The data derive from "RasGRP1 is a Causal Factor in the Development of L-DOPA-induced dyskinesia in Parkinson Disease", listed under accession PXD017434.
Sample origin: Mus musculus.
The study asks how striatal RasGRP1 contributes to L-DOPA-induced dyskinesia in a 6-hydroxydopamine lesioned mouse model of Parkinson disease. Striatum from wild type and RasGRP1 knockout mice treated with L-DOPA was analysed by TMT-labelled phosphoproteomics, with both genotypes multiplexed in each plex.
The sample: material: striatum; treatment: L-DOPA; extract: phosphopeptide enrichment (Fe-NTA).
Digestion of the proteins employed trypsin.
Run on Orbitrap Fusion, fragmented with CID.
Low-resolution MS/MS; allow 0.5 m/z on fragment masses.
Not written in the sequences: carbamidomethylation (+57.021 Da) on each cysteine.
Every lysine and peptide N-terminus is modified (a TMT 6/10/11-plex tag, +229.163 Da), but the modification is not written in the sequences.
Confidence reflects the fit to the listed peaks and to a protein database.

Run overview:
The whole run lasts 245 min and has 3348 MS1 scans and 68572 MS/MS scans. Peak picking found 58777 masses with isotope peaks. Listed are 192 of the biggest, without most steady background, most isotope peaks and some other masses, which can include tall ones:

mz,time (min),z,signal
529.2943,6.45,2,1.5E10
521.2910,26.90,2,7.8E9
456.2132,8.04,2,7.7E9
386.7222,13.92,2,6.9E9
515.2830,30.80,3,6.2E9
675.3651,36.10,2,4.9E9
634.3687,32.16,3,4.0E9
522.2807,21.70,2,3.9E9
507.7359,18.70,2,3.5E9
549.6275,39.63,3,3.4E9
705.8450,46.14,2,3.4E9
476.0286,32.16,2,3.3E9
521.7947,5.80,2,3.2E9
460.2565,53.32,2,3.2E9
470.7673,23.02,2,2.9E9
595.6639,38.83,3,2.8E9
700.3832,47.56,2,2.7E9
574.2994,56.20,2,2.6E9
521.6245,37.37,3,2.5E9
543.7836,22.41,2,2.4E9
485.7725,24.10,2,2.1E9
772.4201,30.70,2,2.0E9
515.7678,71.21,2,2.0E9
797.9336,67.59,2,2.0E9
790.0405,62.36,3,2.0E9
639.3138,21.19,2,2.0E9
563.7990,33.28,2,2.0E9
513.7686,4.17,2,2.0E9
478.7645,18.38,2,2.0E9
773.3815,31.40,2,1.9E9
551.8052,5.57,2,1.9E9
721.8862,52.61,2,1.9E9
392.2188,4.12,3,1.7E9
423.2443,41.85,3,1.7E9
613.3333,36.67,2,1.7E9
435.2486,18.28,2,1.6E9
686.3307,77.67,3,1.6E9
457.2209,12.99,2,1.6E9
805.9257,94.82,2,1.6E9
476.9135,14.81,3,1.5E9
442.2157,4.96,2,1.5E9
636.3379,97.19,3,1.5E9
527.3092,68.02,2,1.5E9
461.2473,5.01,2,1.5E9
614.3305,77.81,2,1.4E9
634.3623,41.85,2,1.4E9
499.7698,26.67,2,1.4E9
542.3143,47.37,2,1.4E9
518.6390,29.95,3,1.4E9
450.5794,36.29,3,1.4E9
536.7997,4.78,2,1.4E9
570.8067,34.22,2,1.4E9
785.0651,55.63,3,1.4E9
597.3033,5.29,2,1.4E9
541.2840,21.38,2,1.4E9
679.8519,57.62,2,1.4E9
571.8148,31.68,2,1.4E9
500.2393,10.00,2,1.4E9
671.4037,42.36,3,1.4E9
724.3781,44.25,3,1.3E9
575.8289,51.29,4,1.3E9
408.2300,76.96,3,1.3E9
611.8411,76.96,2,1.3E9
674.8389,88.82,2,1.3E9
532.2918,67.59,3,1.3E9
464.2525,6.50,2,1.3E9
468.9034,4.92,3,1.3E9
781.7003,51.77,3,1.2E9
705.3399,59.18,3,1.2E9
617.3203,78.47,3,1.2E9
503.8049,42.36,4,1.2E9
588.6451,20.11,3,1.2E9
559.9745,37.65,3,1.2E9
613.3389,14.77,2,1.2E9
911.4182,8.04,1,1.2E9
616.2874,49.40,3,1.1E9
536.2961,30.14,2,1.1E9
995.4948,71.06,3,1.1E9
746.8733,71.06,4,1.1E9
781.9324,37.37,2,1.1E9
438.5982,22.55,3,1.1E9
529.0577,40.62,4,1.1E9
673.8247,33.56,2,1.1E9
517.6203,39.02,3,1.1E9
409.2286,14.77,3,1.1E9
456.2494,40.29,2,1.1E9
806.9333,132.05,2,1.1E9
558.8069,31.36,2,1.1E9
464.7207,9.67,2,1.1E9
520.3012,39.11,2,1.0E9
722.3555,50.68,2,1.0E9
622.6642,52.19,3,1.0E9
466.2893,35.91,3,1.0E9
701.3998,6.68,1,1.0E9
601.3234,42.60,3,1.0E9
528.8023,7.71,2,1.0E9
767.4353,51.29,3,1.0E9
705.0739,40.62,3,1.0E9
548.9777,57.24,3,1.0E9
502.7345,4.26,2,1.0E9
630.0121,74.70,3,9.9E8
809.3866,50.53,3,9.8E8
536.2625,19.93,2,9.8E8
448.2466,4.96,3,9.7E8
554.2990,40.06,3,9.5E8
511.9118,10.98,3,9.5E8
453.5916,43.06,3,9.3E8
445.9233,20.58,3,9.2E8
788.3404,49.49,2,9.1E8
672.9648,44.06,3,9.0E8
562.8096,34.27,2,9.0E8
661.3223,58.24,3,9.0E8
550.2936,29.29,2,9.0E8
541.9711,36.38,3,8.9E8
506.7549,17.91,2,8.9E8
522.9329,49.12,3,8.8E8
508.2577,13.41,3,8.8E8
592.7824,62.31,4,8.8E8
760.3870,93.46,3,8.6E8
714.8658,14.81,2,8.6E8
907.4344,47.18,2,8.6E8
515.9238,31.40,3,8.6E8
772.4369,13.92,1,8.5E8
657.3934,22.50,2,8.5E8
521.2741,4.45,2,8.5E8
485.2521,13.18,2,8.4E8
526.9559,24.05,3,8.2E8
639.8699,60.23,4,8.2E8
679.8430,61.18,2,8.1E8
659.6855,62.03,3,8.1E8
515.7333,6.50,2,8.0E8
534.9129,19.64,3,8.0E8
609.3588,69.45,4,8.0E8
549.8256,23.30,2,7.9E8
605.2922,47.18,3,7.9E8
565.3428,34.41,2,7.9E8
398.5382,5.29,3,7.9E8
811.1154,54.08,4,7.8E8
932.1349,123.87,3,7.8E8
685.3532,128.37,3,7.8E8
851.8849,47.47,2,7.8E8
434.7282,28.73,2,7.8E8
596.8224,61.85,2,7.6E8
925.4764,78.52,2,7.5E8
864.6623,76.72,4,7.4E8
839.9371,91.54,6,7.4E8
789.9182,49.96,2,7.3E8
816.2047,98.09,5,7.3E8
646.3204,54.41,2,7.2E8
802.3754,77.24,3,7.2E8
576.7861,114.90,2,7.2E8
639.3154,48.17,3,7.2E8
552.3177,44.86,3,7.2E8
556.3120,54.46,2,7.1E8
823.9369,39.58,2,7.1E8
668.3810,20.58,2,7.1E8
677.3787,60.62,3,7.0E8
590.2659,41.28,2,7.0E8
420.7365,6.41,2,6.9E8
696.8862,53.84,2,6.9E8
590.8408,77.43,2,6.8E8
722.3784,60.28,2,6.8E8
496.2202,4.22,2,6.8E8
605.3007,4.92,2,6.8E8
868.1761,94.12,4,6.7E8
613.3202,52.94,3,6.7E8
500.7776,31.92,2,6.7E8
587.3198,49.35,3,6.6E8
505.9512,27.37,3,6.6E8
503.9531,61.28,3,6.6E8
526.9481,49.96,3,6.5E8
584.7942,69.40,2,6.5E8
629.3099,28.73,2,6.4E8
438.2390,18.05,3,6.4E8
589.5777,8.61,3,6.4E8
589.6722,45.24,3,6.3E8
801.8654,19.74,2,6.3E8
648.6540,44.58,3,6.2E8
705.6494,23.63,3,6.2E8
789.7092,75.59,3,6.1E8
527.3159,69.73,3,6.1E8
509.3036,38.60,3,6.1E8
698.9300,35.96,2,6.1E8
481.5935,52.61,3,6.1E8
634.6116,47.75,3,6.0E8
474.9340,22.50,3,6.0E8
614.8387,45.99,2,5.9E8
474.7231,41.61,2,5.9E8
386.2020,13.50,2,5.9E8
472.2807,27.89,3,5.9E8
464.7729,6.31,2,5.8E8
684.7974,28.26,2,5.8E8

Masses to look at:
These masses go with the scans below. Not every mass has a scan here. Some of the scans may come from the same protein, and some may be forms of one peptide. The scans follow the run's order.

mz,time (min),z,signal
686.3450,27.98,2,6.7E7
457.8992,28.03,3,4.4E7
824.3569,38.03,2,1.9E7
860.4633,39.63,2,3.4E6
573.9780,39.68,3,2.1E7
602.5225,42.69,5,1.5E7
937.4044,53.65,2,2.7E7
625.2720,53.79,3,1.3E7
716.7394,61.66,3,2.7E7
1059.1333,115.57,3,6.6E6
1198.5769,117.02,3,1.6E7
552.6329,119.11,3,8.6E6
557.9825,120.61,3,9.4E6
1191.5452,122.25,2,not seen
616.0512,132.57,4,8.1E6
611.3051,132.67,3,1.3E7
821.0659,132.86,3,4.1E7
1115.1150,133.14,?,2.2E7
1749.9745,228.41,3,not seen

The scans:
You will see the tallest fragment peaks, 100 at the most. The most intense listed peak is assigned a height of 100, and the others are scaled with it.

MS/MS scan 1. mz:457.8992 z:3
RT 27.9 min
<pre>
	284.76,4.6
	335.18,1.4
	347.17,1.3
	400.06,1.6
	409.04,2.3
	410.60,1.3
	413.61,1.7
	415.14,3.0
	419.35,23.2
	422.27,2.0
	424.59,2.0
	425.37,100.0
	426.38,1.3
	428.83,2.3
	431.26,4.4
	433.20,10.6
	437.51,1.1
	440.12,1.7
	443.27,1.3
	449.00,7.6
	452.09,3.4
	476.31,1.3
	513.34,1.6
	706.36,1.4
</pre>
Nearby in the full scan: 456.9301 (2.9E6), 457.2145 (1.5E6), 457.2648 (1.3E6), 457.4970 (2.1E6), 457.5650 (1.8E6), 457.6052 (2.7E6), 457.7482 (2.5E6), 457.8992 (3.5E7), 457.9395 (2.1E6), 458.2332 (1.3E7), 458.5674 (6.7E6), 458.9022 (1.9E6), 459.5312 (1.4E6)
Interpretation: RLS[Phospho]TEEATR
Probability correct: 98%
Source protein: Regulator of G-protein signaling 8 (Rgs8, Q8BXT1)
Fragment annotation: 284.76 -> b3-H3PO4^2, 425.37 -> precursor-H3PO4^3, 449.00 -> b5^2, 452.09 -> precursor-H2O^3

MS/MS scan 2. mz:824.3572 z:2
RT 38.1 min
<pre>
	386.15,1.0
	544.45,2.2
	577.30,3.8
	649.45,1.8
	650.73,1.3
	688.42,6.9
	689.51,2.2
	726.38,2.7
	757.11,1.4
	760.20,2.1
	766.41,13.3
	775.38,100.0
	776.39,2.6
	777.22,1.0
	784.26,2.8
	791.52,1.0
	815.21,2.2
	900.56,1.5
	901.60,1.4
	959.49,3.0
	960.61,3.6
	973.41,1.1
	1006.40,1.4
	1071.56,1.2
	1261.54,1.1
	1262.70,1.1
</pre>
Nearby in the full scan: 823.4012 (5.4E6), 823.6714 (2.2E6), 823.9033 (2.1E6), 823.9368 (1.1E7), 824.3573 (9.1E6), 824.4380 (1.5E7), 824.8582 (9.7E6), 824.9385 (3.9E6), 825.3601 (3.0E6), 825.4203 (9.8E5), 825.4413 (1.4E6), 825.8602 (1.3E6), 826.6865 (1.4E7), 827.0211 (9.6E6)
Interpretation: SASS[Phospho]GAEGDVSSER
Probability correct: 20%
Could also be: S[Phospho]ASSGAEGDVSSER (20%); SAS[Phospho]SGAEGDVSSER (15%)
The peaks do not settle the modification site.
Source protein: D-aminoacyl-tRNA deacylase 1 (Dtd1, Q9DD18), if the peptide is right
Fragment annotation under the best match: 544.45 -> b4-H3PO4, 577.30 -> y5, 775.38 -> precursor-H3PO4^2, 815.21 -> precursor-H2O^2, 973.41 -> b9-H3PO4

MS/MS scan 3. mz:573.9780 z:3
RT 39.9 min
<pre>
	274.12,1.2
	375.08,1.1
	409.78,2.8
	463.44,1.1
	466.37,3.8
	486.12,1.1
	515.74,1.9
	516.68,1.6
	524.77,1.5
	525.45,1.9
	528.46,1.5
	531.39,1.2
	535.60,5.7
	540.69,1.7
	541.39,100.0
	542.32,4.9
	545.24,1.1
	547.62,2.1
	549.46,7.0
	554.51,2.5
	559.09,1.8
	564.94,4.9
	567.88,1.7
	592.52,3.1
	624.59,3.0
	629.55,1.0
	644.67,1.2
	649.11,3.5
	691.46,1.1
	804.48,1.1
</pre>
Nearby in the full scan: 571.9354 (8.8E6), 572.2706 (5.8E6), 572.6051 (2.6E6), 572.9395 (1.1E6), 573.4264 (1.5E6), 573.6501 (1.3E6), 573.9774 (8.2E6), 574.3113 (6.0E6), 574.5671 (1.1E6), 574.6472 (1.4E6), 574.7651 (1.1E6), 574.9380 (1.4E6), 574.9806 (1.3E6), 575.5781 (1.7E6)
Interpretation: ERPHS[Phospho]LVESK
Probability correct: 99%
Source protein: Protein ENTREP2 (Entrep2, Q6A044)
Fragment annotation: 409.78 -> b5-H3PO4^2, 466.37 -> b6-H3PO4^2, 541.39 -> precursor-H3PO4^3, 554.51 -> y8-H3PO4^2, 564.94 -> b7^2, 592.52 -> y3

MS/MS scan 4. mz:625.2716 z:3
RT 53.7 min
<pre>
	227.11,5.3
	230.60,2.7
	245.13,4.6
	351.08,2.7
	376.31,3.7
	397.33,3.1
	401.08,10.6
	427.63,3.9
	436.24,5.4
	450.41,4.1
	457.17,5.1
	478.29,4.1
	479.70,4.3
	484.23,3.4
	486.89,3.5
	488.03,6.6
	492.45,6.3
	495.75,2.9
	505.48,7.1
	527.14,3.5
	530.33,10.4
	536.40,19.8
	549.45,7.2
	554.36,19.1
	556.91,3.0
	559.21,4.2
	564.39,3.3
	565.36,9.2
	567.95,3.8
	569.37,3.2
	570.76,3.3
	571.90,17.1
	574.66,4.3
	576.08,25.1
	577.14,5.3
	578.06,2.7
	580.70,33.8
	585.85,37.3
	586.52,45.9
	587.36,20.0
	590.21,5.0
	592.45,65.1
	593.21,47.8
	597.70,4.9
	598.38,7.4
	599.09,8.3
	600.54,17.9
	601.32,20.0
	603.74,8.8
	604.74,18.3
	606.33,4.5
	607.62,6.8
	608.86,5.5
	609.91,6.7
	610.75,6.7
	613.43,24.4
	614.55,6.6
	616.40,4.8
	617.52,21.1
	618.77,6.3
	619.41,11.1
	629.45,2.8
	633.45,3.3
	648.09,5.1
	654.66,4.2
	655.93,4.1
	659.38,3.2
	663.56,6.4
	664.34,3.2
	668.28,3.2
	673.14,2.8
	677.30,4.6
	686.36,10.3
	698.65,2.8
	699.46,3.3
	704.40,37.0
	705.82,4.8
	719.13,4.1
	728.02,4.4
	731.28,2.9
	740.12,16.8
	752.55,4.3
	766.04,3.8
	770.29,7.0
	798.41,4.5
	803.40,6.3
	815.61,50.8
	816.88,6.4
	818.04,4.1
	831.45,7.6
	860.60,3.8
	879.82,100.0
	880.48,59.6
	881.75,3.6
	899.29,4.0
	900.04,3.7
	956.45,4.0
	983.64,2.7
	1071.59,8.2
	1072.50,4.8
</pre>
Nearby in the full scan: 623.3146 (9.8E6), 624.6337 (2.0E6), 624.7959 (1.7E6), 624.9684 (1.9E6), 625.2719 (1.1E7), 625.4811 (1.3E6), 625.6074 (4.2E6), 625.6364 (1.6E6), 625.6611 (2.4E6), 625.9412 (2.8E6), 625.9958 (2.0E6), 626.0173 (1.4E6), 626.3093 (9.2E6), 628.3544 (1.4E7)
Interpretation: SAS[Phospho]SGAEGDVSSEREP
Probability correct: 50%
Could also be: SASS[Phospho]GAEGDVSSEREP (35%); S[Phospho]ASSGAEGDVSSEREP (15%)
The peaks do not settle the modification site.
Source protein: D-aminoacyl-tRNA deacylase 1 (Dtd1, Q9DD18)
Fragment annotation under the best match: 245.13 -> y2, 401.08 -> y3, 530.33 -> y4, 536.40 -> b9^2, 580.70 -> b11-H3PO4^2, 585.85 -> b10^2, 592.45 -> precursor-H3PO4^3, 601.32 -> b5-H3PO4, 619.41 -> precursor-H2O^3, 686.36 -> y6-H2O, 699.46 -> b5, 704.40 -> y6, 803.40 -> y7, 815.61 -> b14^2, 879.82 -> b15^2, 956.45 -> b8, 1071.59 -> b9

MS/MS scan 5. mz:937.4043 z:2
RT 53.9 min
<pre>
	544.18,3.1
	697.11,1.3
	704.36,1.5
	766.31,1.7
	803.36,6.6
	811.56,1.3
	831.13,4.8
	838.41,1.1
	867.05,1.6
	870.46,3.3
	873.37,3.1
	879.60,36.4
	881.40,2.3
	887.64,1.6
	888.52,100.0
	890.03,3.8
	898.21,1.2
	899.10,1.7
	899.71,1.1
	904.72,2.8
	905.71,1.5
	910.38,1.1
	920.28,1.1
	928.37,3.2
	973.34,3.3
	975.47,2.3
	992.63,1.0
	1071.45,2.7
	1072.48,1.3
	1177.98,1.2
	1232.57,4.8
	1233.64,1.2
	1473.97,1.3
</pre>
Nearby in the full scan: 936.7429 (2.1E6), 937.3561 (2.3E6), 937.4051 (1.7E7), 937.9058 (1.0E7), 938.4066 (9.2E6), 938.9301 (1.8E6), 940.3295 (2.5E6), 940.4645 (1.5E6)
Interpretation: SASS[Phospho]GAEGDVSSEREP
Probability correct: 35%
Could also be: S[Phospho]ASSGAEGDVSSEREP (25%); SAS[Phospho]SGAEGDVSSEREP (25%)
The peaks do not settle the modification site.
Source protein: D-aminoacyl-tRNA deacylase 1 (Dtd1, Q9DD18)
Fragment annotation under the best match: 544.18 -> b4-H3PO4, 704.36 -> y6, 803.36 -> y7, 831.13 -> b15-H3PO4^2, 881.40 -> b7-H2O, 888.52 -> precursor-H3PO4^2, 973.34 -> b9-H3PO4, 975.47 -> y9, 1071.45 -> b9, 1232.57 -> y12, 1233.64 -> y12 M+1

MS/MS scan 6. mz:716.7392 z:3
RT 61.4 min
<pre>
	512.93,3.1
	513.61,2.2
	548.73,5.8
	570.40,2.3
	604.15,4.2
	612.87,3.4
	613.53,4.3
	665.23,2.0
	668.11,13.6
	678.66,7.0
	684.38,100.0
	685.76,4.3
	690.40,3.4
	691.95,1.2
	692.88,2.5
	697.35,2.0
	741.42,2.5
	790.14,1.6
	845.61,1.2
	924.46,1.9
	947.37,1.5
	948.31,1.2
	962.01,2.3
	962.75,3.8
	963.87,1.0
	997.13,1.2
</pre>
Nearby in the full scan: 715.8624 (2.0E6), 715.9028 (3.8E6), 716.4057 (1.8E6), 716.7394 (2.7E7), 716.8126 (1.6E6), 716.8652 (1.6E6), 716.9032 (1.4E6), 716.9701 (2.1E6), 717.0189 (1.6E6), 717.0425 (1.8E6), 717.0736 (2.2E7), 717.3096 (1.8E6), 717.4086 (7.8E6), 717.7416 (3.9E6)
Interpretation: ERT[Phospho]LDEAPKPPK
Probability correct: 90%
Source protein: Misshapen-like kinase 1 (Mink1, Q9JM52)
Fragment annotation: 570.40 -> y3, 612.87 -> y7^2, 668.11 -> a3, 684.38 -> precursor-H3PO4^3, 741.42 -> b9-H3PO4^2

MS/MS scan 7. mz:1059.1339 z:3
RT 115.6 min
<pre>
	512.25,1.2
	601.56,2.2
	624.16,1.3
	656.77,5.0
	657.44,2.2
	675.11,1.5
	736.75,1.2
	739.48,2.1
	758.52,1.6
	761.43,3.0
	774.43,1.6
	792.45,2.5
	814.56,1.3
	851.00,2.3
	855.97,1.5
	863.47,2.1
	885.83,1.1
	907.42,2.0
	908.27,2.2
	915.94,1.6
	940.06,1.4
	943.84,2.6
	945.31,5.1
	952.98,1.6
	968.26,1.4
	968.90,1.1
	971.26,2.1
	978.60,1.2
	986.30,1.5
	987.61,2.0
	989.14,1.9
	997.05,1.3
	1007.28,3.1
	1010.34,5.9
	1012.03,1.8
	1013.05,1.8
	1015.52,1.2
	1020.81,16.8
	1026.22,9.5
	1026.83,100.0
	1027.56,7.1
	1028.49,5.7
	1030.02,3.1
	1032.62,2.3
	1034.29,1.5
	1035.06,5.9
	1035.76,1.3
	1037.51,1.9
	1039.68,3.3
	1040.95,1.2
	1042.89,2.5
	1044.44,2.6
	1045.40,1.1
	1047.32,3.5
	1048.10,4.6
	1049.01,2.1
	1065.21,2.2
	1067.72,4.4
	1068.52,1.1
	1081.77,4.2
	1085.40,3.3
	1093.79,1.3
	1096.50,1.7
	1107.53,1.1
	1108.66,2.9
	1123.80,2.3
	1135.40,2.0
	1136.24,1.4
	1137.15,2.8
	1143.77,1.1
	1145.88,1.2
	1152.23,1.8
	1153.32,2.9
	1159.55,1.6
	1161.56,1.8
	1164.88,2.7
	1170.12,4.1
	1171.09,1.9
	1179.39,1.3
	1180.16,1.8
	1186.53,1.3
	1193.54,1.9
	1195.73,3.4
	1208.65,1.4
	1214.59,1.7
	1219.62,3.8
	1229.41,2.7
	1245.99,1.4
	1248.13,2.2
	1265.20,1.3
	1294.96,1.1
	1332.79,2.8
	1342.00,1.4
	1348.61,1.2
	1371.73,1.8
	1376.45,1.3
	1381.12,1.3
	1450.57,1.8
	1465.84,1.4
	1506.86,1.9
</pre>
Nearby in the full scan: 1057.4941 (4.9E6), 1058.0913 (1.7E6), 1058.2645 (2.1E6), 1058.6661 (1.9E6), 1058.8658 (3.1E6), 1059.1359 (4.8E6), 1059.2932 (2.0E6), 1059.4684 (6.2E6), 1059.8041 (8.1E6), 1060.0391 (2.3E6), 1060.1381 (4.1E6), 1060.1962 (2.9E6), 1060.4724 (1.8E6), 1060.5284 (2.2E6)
Interpretation: not identified

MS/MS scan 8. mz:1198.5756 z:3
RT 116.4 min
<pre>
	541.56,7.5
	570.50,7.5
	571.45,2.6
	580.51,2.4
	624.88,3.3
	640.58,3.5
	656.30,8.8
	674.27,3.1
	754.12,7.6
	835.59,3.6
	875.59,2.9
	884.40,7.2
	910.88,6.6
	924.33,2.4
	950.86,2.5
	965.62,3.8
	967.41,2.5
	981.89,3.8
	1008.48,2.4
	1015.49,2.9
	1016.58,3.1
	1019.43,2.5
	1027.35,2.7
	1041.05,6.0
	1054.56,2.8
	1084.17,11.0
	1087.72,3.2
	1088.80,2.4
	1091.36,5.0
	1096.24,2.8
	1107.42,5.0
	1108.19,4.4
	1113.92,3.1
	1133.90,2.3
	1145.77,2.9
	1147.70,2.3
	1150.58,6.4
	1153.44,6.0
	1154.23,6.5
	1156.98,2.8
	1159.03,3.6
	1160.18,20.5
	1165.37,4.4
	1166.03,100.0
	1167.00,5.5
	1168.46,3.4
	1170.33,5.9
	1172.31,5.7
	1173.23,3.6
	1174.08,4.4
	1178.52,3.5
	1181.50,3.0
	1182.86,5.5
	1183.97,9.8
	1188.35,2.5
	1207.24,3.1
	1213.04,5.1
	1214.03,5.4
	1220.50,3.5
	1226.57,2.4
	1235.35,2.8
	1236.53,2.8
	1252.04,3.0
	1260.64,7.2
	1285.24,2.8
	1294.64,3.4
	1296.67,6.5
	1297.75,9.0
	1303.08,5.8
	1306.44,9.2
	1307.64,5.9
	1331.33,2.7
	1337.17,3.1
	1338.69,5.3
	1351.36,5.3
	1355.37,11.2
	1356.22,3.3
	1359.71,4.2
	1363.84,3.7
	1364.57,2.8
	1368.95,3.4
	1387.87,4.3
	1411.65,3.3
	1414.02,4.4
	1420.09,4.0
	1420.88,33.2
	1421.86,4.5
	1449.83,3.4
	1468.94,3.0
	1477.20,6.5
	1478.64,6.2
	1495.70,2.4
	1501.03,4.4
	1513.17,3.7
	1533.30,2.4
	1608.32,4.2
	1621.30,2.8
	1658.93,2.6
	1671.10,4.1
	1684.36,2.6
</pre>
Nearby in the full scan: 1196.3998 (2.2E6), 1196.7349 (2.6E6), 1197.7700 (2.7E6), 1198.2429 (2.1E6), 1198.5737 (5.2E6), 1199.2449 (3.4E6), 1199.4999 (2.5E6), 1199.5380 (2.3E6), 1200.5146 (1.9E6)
Interpretation: QNS[Phospho]DPTSEGPGPSPNPPSWVRPDNEAPPK isolated at M+1
Probability correct: 40%
Could also be: QNSDPT[Phospho]SEGPGPSPNPPSWVRPDNEAPPK isolated at M+1 (20%); QNSDPTS[Phospho]EGPGPSPNPPSWVRPDNEAPPK isolated at M+1 (15%); QNSDPTSEGPGPS[Phospho]PNPPSWVRPDNEAPPK isolated at M+1 (10%)
The peaks do not settle the modification site.
Source protein: Misshapen-like kinase 1 (Mink1, Q9JM52)
Fragment annotation under the best match: 656.30 -> b4-H3PO4, 754.12 -> b4, 884.40 -> y6, 1166.03 -> precursor-H3PO4^3, 1168.46 -> b8, 1297.75 -> b22^2, 1306.44 -> b23-H3PO4^2, 1355.37 -> b23^2

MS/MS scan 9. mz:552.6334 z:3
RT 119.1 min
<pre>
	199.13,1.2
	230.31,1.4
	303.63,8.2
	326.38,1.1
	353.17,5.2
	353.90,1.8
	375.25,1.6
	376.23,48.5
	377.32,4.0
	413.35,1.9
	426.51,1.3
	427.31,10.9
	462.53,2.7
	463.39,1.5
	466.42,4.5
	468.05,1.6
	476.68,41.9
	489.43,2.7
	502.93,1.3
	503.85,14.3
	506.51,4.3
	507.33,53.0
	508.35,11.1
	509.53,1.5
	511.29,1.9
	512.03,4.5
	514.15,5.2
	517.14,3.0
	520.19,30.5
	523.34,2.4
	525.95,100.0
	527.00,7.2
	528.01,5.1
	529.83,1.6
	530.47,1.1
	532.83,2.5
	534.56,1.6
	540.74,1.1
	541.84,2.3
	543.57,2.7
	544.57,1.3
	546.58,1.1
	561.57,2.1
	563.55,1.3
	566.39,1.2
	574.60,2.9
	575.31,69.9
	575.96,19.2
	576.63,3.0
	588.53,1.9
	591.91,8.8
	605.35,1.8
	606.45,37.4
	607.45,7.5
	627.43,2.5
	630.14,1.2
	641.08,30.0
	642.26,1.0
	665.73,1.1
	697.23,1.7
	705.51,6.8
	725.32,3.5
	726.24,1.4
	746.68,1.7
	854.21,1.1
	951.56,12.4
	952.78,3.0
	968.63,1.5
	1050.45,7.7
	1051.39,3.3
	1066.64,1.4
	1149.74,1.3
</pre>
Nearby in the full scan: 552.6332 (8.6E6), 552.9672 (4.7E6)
Interpretation: TIS[Phospho]NPEVVMK
Probability correct: 65%
Could also be: T[Phospho]ISNPEVVMK (35%)
The peaks do not settle the modification site.
Source protein: Afadin (Afdn, Q9QZQ1)
Fragment annotation under the best match: 303.63 -> y3^2, 353.17 -> y4^2, 376.23 -> y1, 377.32 -> y1 M+1, 427.31 -> b6-H3PO4^2, 466.42 -> y6^2, 476.68 -> b6^2 or b7-H3PO4^2, 489.43 -> y2-H2O, 507.33 -> y2, 508.35 -> y2 M+1, 520.19 -> precursor-H3PO4^3, 523.34 -> y7^2, 525.95 -> b7^2, 575.31 -> b8^2, 591.91 -> b9-H3PO4^2, 606.45 -> y3, 607.45 -> y3 M+1, 627.43 -> b4-H3PO4, 641.08 -> b9^2, 705.51 -> y4, 725.32 -> b4, 726.24 -> b4 M+1, 951.56 -> b6, 1050.45 -> b7, 1051.39 -> b7 M+1

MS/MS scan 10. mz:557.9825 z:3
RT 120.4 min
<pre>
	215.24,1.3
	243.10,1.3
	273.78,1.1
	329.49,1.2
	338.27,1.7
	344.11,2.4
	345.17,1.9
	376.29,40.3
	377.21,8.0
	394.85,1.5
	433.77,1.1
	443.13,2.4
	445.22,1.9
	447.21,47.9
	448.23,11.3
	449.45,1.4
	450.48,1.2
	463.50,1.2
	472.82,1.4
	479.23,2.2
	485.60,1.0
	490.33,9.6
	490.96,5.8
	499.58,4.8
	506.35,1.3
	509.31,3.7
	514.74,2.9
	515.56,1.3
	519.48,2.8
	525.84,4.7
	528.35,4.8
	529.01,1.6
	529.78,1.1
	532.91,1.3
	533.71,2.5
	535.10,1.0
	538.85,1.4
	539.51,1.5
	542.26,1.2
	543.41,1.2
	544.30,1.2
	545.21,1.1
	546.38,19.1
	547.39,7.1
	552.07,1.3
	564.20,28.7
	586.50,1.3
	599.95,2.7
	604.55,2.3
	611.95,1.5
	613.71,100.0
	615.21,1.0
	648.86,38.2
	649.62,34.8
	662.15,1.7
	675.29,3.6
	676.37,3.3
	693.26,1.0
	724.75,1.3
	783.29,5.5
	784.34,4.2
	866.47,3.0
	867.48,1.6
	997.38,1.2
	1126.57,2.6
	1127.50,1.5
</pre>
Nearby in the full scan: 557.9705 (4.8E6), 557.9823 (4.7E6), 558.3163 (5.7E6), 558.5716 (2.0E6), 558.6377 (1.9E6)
Interpretation: TSS[Phospho]VVTLEVAK
Probability correct: 45%
Could also be: TS[Phospho]SVVTLEVAK (30%); T[Phospho]SSVVTLEVAK (15%)
The peaks do not settle the modification site.
Source protein: Afadin (Afdn, Q9QZQ1)
Fragment annotation under the best match: 376.29 -> y1, 377.21 -> y1 M+1, 447.21 -> y2, 448.23 -> y2 M+1, 490.33 -> b7-H2O^2, 514.74 -> b8-H3PO4^2, 528.35 -> y3-H2O, 546.38 -> y3, 547.39 -> y3 M+1, 564.20 -> b9-H3PO4^2 or b8^2, 599.95 -> b10-H3PO4^2, 613.71 -> b9^2, 648.86 -> b10^2, 675.29 -> y4, 783.29 -> b5, 866.47 -> b6-H2O, 867.48 -> b6-H2O M+1, 1126.57 -> b8

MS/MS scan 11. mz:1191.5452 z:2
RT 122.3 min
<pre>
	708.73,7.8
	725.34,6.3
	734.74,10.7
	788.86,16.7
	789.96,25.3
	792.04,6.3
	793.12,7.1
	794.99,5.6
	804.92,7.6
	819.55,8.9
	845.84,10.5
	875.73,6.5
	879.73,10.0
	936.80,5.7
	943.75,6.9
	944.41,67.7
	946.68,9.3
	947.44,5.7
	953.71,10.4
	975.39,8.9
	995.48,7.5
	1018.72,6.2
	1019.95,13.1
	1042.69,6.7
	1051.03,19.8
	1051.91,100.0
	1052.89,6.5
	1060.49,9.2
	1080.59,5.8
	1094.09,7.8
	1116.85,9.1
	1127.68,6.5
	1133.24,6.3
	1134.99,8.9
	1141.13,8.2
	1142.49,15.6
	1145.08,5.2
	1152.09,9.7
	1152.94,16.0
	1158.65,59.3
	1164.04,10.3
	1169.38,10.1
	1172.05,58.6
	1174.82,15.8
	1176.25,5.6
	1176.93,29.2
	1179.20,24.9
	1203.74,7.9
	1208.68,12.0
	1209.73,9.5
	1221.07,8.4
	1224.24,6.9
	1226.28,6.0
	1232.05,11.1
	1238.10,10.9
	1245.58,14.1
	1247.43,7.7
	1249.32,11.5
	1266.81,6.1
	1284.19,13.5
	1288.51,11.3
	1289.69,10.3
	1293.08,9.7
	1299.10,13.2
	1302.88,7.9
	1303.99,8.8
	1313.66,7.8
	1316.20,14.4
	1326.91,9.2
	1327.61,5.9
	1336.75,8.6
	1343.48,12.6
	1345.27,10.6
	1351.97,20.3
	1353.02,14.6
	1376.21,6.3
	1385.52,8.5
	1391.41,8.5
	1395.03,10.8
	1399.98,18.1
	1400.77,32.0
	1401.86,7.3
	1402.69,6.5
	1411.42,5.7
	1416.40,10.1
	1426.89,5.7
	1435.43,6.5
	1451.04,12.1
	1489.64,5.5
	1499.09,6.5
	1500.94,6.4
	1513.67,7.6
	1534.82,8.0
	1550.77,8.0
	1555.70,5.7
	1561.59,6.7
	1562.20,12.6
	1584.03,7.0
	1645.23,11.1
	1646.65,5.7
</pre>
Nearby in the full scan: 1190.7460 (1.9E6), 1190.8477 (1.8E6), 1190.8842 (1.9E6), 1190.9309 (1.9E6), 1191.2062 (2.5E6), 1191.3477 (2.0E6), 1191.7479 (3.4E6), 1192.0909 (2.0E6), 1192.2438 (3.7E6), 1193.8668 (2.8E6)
Interpretation: none found

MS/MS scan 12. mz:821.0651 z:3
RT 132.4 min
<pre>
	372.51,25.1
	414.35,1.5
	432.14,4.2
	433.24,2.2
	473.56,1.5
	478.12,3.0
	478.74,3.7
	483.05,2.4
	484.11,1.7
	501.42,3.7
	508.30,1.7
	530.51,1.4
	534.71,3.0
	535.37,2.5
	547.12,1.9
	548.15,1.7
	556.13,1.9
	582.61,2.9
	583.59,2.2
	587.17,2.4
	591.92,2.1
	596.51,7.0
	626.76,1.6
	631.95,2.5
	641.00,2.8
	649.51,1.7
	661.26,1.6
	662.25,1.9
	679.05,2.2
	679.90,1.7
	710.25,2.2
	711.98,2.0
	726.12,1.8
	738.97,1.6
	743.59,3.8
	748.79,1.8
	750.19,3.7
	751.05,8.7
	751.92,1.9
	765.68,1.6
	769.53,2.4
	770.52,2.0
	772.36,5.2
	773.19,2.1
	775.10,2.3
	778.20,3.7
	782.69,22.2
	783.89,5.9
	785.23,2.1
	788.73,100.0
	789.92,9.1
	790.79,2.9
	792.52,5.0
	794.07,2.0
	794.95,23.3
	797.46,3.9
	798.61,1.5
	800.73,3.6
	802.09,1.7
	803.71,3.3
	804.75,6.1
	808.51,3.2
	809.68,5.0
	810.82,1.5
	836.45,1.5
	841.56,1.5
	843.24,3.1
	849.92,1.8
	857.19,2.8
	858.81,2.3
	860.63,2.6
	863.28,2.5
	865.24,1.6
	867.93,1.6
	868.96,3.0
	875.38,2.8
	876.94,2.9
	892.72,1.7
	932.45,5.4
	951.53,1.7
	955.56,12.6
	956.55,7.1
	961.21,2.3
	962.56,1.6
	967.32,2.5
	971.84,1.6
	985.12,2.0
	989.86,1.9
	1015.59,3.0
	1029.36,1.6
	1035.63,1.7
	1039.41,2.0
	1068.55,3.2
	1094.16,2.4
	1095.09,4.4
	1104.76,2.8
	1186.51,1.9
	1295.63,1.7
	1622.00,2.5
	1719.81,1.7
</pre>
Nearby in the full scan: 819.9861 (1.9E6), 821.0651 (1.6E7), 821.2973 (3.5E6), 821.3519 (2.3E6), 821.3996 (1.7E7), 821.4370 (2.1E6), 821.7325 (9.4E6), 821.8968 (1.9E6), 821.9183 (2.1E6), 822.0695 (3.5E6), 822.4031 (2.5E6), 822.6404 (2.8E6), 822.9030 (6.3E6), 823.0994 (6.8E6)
Interpretation: SDSCS[Phospho]DFTAILPDKPNR
Probability correct: 65%
Could also be: SDS[Phospho]CSDFTAILPDKPNR (20%); S[Phospho]DSCSDFTAILPDKPNR (15%)
The peaks do not settle the modification site.
Source protein: Regulator of G-protein signaling 8 (Rgs8, Q8BXT1)
Fragment annotation under the best match: 372.51 -> y4^2, 432.14 -> b2, 743.59 -> y4, 751.05 -> y11^2, 788.73 -> precursor-H3PO4^3, 808.51 -> y12^2, 843.24 -> y13-H3PO4^2, 863.28 -> b6-H3PO4, 955.56 -> y6, 956.55 -> y6 M+1, 961.21 -> b6, 1015.59 -> y15^2, 1068.55 -> y7, 1095.09 -> b16-H3PO4^2, 1295.63 -> b10-H3PO4

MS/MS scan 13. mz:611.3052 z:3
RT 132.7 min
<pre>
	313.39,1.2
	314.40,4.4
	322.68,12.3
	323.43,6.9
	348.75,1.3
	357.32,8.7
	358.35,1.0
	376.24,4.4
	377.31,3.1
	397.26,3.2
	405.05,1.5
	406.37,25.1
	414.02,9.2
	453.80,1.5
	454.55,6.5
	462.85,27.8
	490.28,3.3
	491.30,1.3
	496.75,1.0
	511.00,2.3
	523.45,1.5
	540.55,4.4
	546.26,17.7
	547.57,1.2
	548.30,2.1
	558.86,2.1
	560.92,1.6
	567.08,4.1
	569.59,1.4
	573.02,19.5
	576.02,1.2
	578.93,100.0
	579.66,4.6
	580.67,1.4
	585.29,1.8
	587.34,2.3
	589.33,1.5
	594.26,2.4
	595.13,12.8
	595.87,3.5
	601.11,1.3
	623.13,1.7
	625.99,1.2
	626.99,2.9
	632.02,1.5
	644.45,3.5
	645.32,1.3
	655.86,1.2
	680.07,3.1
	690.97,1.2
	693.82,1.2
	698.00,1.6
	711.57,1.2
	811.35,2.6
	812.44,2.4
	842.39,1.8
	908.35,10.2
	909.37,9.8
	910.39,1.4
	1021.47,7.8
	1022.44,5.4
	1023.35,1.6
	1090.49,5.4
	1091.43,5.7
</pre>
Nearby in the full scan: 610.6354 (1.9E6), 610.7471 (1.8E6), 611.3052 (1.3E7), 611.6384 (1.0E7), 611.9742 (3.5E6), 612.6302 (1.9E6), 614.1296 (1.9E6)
Interpretation: LDSS[Phospho]PVLS[Phospho]PGNK
Probability correct: 75%
Could also be: LDS[Phospho]SPVLS[Phospho]PGNK (25%)
The peaks do not settle the modification site.
Source protein: Misshapen-like kinase 1 (Mink1, Q9JM52)
Fragment annotation under the best match: 322.68 -> y4^2, 357.32 -> y5-H3PO4^2, 376.24 -> y1, 414.02 -> y6-H3PO4^2, 462.85 -> y6^2, 490.28 -> y2, 491.30 -> y2 M+1, 546.26 -> b8-H3PO4^2, 578.93 -> precursor-H3PO4^3, 594.26 -> b9-H3PO4^2, 595.13 -> b8^2 or y9-H3PO4^2, 811.35 -> y5, 908.35 -> b6, 1021.47 -> b7, 1022.44 -> b7 M+1, 1090.49 -> b8-H3PO4

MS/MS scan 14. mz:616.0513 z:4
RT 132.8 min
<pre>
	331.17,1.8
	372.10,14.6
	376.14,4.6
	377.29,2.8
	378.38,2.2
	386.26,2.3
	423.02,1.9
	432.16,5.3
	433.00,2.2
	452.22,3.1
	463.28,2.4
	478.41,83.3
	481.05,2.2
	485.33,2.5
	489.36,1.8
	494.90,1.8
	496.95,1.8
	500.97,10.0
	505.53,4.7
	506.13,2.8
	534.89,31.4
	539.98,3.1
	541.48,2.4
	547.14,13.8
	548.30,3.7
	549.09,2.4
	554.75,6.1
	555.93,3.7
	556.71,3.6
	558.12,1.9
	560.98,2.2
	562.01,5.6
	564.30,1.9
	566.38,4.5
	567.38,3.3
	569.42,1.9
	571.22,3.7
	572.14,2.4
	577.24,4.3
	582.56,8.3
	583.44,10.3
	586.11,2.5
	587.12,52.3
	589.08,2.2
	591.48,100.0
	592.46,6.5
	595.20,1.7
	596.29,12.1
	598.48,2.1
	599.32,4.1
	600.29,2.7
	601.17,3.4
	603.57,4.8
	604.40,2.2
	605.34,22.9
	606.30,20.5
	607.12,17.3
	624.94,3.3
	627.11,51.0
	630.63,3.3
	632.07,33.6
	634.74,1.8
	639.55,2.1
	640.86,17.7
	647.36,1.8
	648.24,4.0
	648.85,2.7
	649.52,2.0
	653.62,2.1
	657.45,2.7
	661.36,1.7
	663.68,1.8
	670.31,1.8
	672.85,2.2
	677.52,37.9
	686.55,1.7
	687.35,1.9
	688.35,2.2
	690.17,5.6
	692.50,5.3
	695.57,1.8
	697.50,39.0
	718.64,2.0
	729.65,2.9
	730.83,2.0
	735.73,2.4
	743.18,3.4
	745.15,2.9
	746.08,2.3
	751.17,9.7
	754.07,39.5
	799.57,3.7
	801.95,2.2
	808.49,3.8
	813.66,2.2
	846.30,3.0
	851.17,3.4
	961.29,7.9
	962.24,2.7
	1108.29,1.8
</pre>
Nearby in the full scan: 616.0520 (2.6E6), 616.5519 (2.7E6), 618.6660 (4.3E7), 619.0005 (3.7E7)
Interpretation: SDS[Phospho]CSDFTAILPDKPNR
Probability correct: 55%
Could also be: S[Phospho]DSCSDFTAILPDKPNR (45%)
The peaks do not settle the modification site.
Source protein: Regulator of G-protein signaling 8 (Rgs8, Q8BXT1)
Fragment annotation under the best match: 372.10 -> y4^2, 386.26 -> y3, 432.16 -> b2, 478.41 -> y6^2, 500.97 -> y11^3, 534.89 -> y7^2, 571.22 -> a3, 582.56 -> y8-H2O^2, 596.29 -> b8-H2O^2, 599.32 -> b3, 605.34 -> b8^2, 627.11 -> y9^2, 632.07 -> b9-H2O^2, 640.86 -> b9^2, 677.52 -> y10^2 or y15^3, 697.50 -> b10^2, 751.17 -> y11^2, 754.07 -> b11^2, 846.30 -> b5, 961.29 -> b6, 962.24 -> b6 M+1

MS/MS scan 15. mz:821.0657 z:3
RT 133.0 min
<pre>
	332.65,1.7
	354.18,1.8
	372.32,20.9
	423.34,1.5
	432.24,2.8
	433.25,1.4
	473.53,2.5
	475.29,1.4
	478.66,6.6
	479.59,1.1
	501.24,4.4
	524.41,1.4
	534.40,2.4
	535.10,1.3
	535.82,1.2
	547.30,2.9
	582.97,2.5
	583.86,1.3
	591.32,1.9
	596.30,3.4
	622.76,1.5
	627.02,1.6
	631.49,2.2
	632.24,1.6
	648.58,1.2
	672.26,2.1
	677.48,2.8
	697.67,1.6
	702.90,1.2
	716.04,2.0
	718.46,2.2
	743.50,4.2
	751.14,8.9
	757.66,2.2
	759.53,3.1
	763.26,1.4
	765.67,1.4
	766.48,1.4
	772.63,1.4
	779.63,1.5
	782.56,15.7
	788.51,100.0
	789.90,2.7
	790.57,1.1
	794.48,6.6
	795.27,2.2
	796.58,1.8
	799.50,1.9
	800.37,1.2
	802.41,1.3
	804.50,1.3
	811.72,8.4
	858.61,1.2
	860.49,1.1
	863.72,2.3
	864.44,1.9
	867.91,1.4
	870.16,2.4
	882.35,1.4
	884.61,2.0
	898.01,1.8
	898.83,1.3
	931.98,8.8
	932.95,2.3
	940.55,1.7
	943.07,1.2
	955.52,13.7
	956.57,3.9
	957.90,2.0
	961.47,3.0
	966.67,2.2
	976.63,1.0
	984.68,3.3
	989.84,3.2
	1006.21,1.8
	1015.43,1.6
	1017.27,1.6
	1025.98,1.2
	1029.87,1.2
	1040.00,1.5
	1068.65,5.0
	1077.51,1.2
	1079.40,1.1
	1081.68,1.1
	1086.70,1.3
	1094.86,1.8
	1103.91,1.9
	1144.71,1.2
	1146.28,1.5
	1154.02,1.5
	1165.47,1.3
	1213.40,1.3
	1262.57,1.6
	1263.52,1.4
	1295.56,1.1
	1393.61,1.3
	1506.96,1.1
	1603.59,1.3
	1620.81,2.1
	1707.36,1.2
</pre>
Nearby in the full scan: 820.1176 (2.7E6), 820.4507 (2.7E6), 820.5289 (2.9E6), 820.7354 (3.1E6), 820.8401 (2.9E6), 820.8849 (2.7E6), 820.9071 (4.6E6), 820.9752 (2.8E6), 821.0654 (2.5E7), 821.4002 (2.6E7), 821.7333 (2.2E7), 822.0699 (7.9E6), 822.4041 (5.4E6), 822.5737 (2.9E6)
Interpretation: SDS[Phospho]CSDFTAILPDKPNR
Probability correct: 90%
Source protein: Regulator of G-protein signaling 8 (Rgs8, Q8BXT1)
Fragment annotation: 372.32 -> y4^2, 432.24 -> b2, 501.24 -> b3-H3PO4, 596.30 -> b8-H2O^2, 743.50 -> y4, 751.14 -> y11^2, 788.51 -> precursor-H3PO4^3, 931.98 -> y14^2, 955.52 -> y6, 956.57 -> y6 M+1, 961.47 -> b6, 966.67 -> y15-H3PO4^2, 989.84 -> b14-H3PO4^2, 1068.65 -> y7, 1295.56 -> b10-H3PO4, 1620.81 -> b13-H3PO4

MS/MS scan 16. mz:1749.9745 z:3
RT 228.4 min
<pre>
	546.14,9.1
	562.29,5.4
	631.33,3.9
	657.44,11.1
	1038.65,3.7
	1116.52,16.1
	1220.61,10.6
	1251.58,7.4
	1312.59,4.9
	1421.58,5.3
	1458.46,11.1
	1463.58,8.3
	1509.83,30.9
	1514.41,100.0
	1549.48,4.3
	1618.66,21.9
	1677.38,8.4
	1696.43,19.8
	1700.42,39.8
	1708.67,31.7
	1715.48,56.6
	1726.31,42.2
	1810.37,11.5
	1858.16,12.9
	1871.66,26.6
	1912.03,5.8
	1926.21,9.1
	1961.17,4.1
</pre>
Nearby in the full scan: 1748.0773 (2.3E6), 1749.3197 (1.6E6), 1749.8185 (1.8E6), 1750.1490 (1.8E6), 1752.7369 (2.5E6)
Interpretation: no confident match

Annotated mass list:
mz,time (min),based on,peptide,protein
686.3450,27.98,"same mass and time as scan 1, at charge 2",RLS[Phospho]TEEATR,Rgs8
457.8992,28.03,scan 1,RLS[Phospho]TEEATR,Rgs8
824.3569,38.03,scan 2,SASS[Phospho]GAEGDVSSER (only a guess),"Dtd1, if the peptide is right"
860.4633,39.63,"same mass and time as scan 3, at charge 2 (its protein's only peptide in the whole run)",ERPHS[Phospho]LVESK,Entrep2 (rests on one peptide)
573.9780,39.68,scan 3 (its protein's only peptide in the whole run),ERPHS[Phospho]LVESK,Entrep2 (rests on one peptide)
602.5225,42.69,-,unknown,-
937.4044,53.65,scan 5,SASS[Phospho]GAEGDVSSEREP (site uncertain),Dtd1
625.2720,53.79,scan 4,SAS[Phospho]SGAEGDVSSEREP (site uncertain),Dtd1
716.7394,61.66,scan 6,ERT[Phospho]LDEAPKPPK,Mink1
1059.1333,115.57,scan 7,unknown,-
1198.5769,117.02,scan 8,QNS[Phospho]DPTSEGPGPSPNPPSWVRPDNEAPPK isolated at M+1 (site uncertain),Mink1
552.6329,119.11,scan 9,TIS[Phospho]NPEVVMK (site uncertain),Afdn
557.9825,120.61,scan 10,TSS[Phospho]VVTLEVAK (site uncertain),Afdn
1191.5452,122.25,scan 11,unknown,-
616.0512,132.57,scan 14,SDS[Phospho]CSDFTAILPDKPNR (site uncertain),Rgs8
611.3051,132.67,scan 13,LDSS[Phospho]PVLS[Phospho]PGNK (site uncertain),Mink1
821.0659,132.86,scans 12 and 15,SDS[Phospho]CSDFTAILPDKPNR,Rgs8
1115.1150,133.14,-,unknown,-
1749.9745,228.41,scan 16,unknown,-

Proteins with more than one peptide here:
- Scans 1, 12, 14 and 15: 2 peptides of Regulator of G-protein signaling 8 (Rgs8, Q8BXT1). These scans cover residues 24-40 and 44-52 of its 180 residues.
- Scans 6, 8 and 13: 3 peptides of Misshapen-like kinase 1 (Mink1, Q9JM52). These scans cover residues 642-670, 743-754 and 783-794 of its 1308 residues.
- Scans 9 and 10: 2 peptides of Afadin (Afdn, Q9QZQ1). These scans cover residues 214-223 and 1081-1091 of its 1820 residues.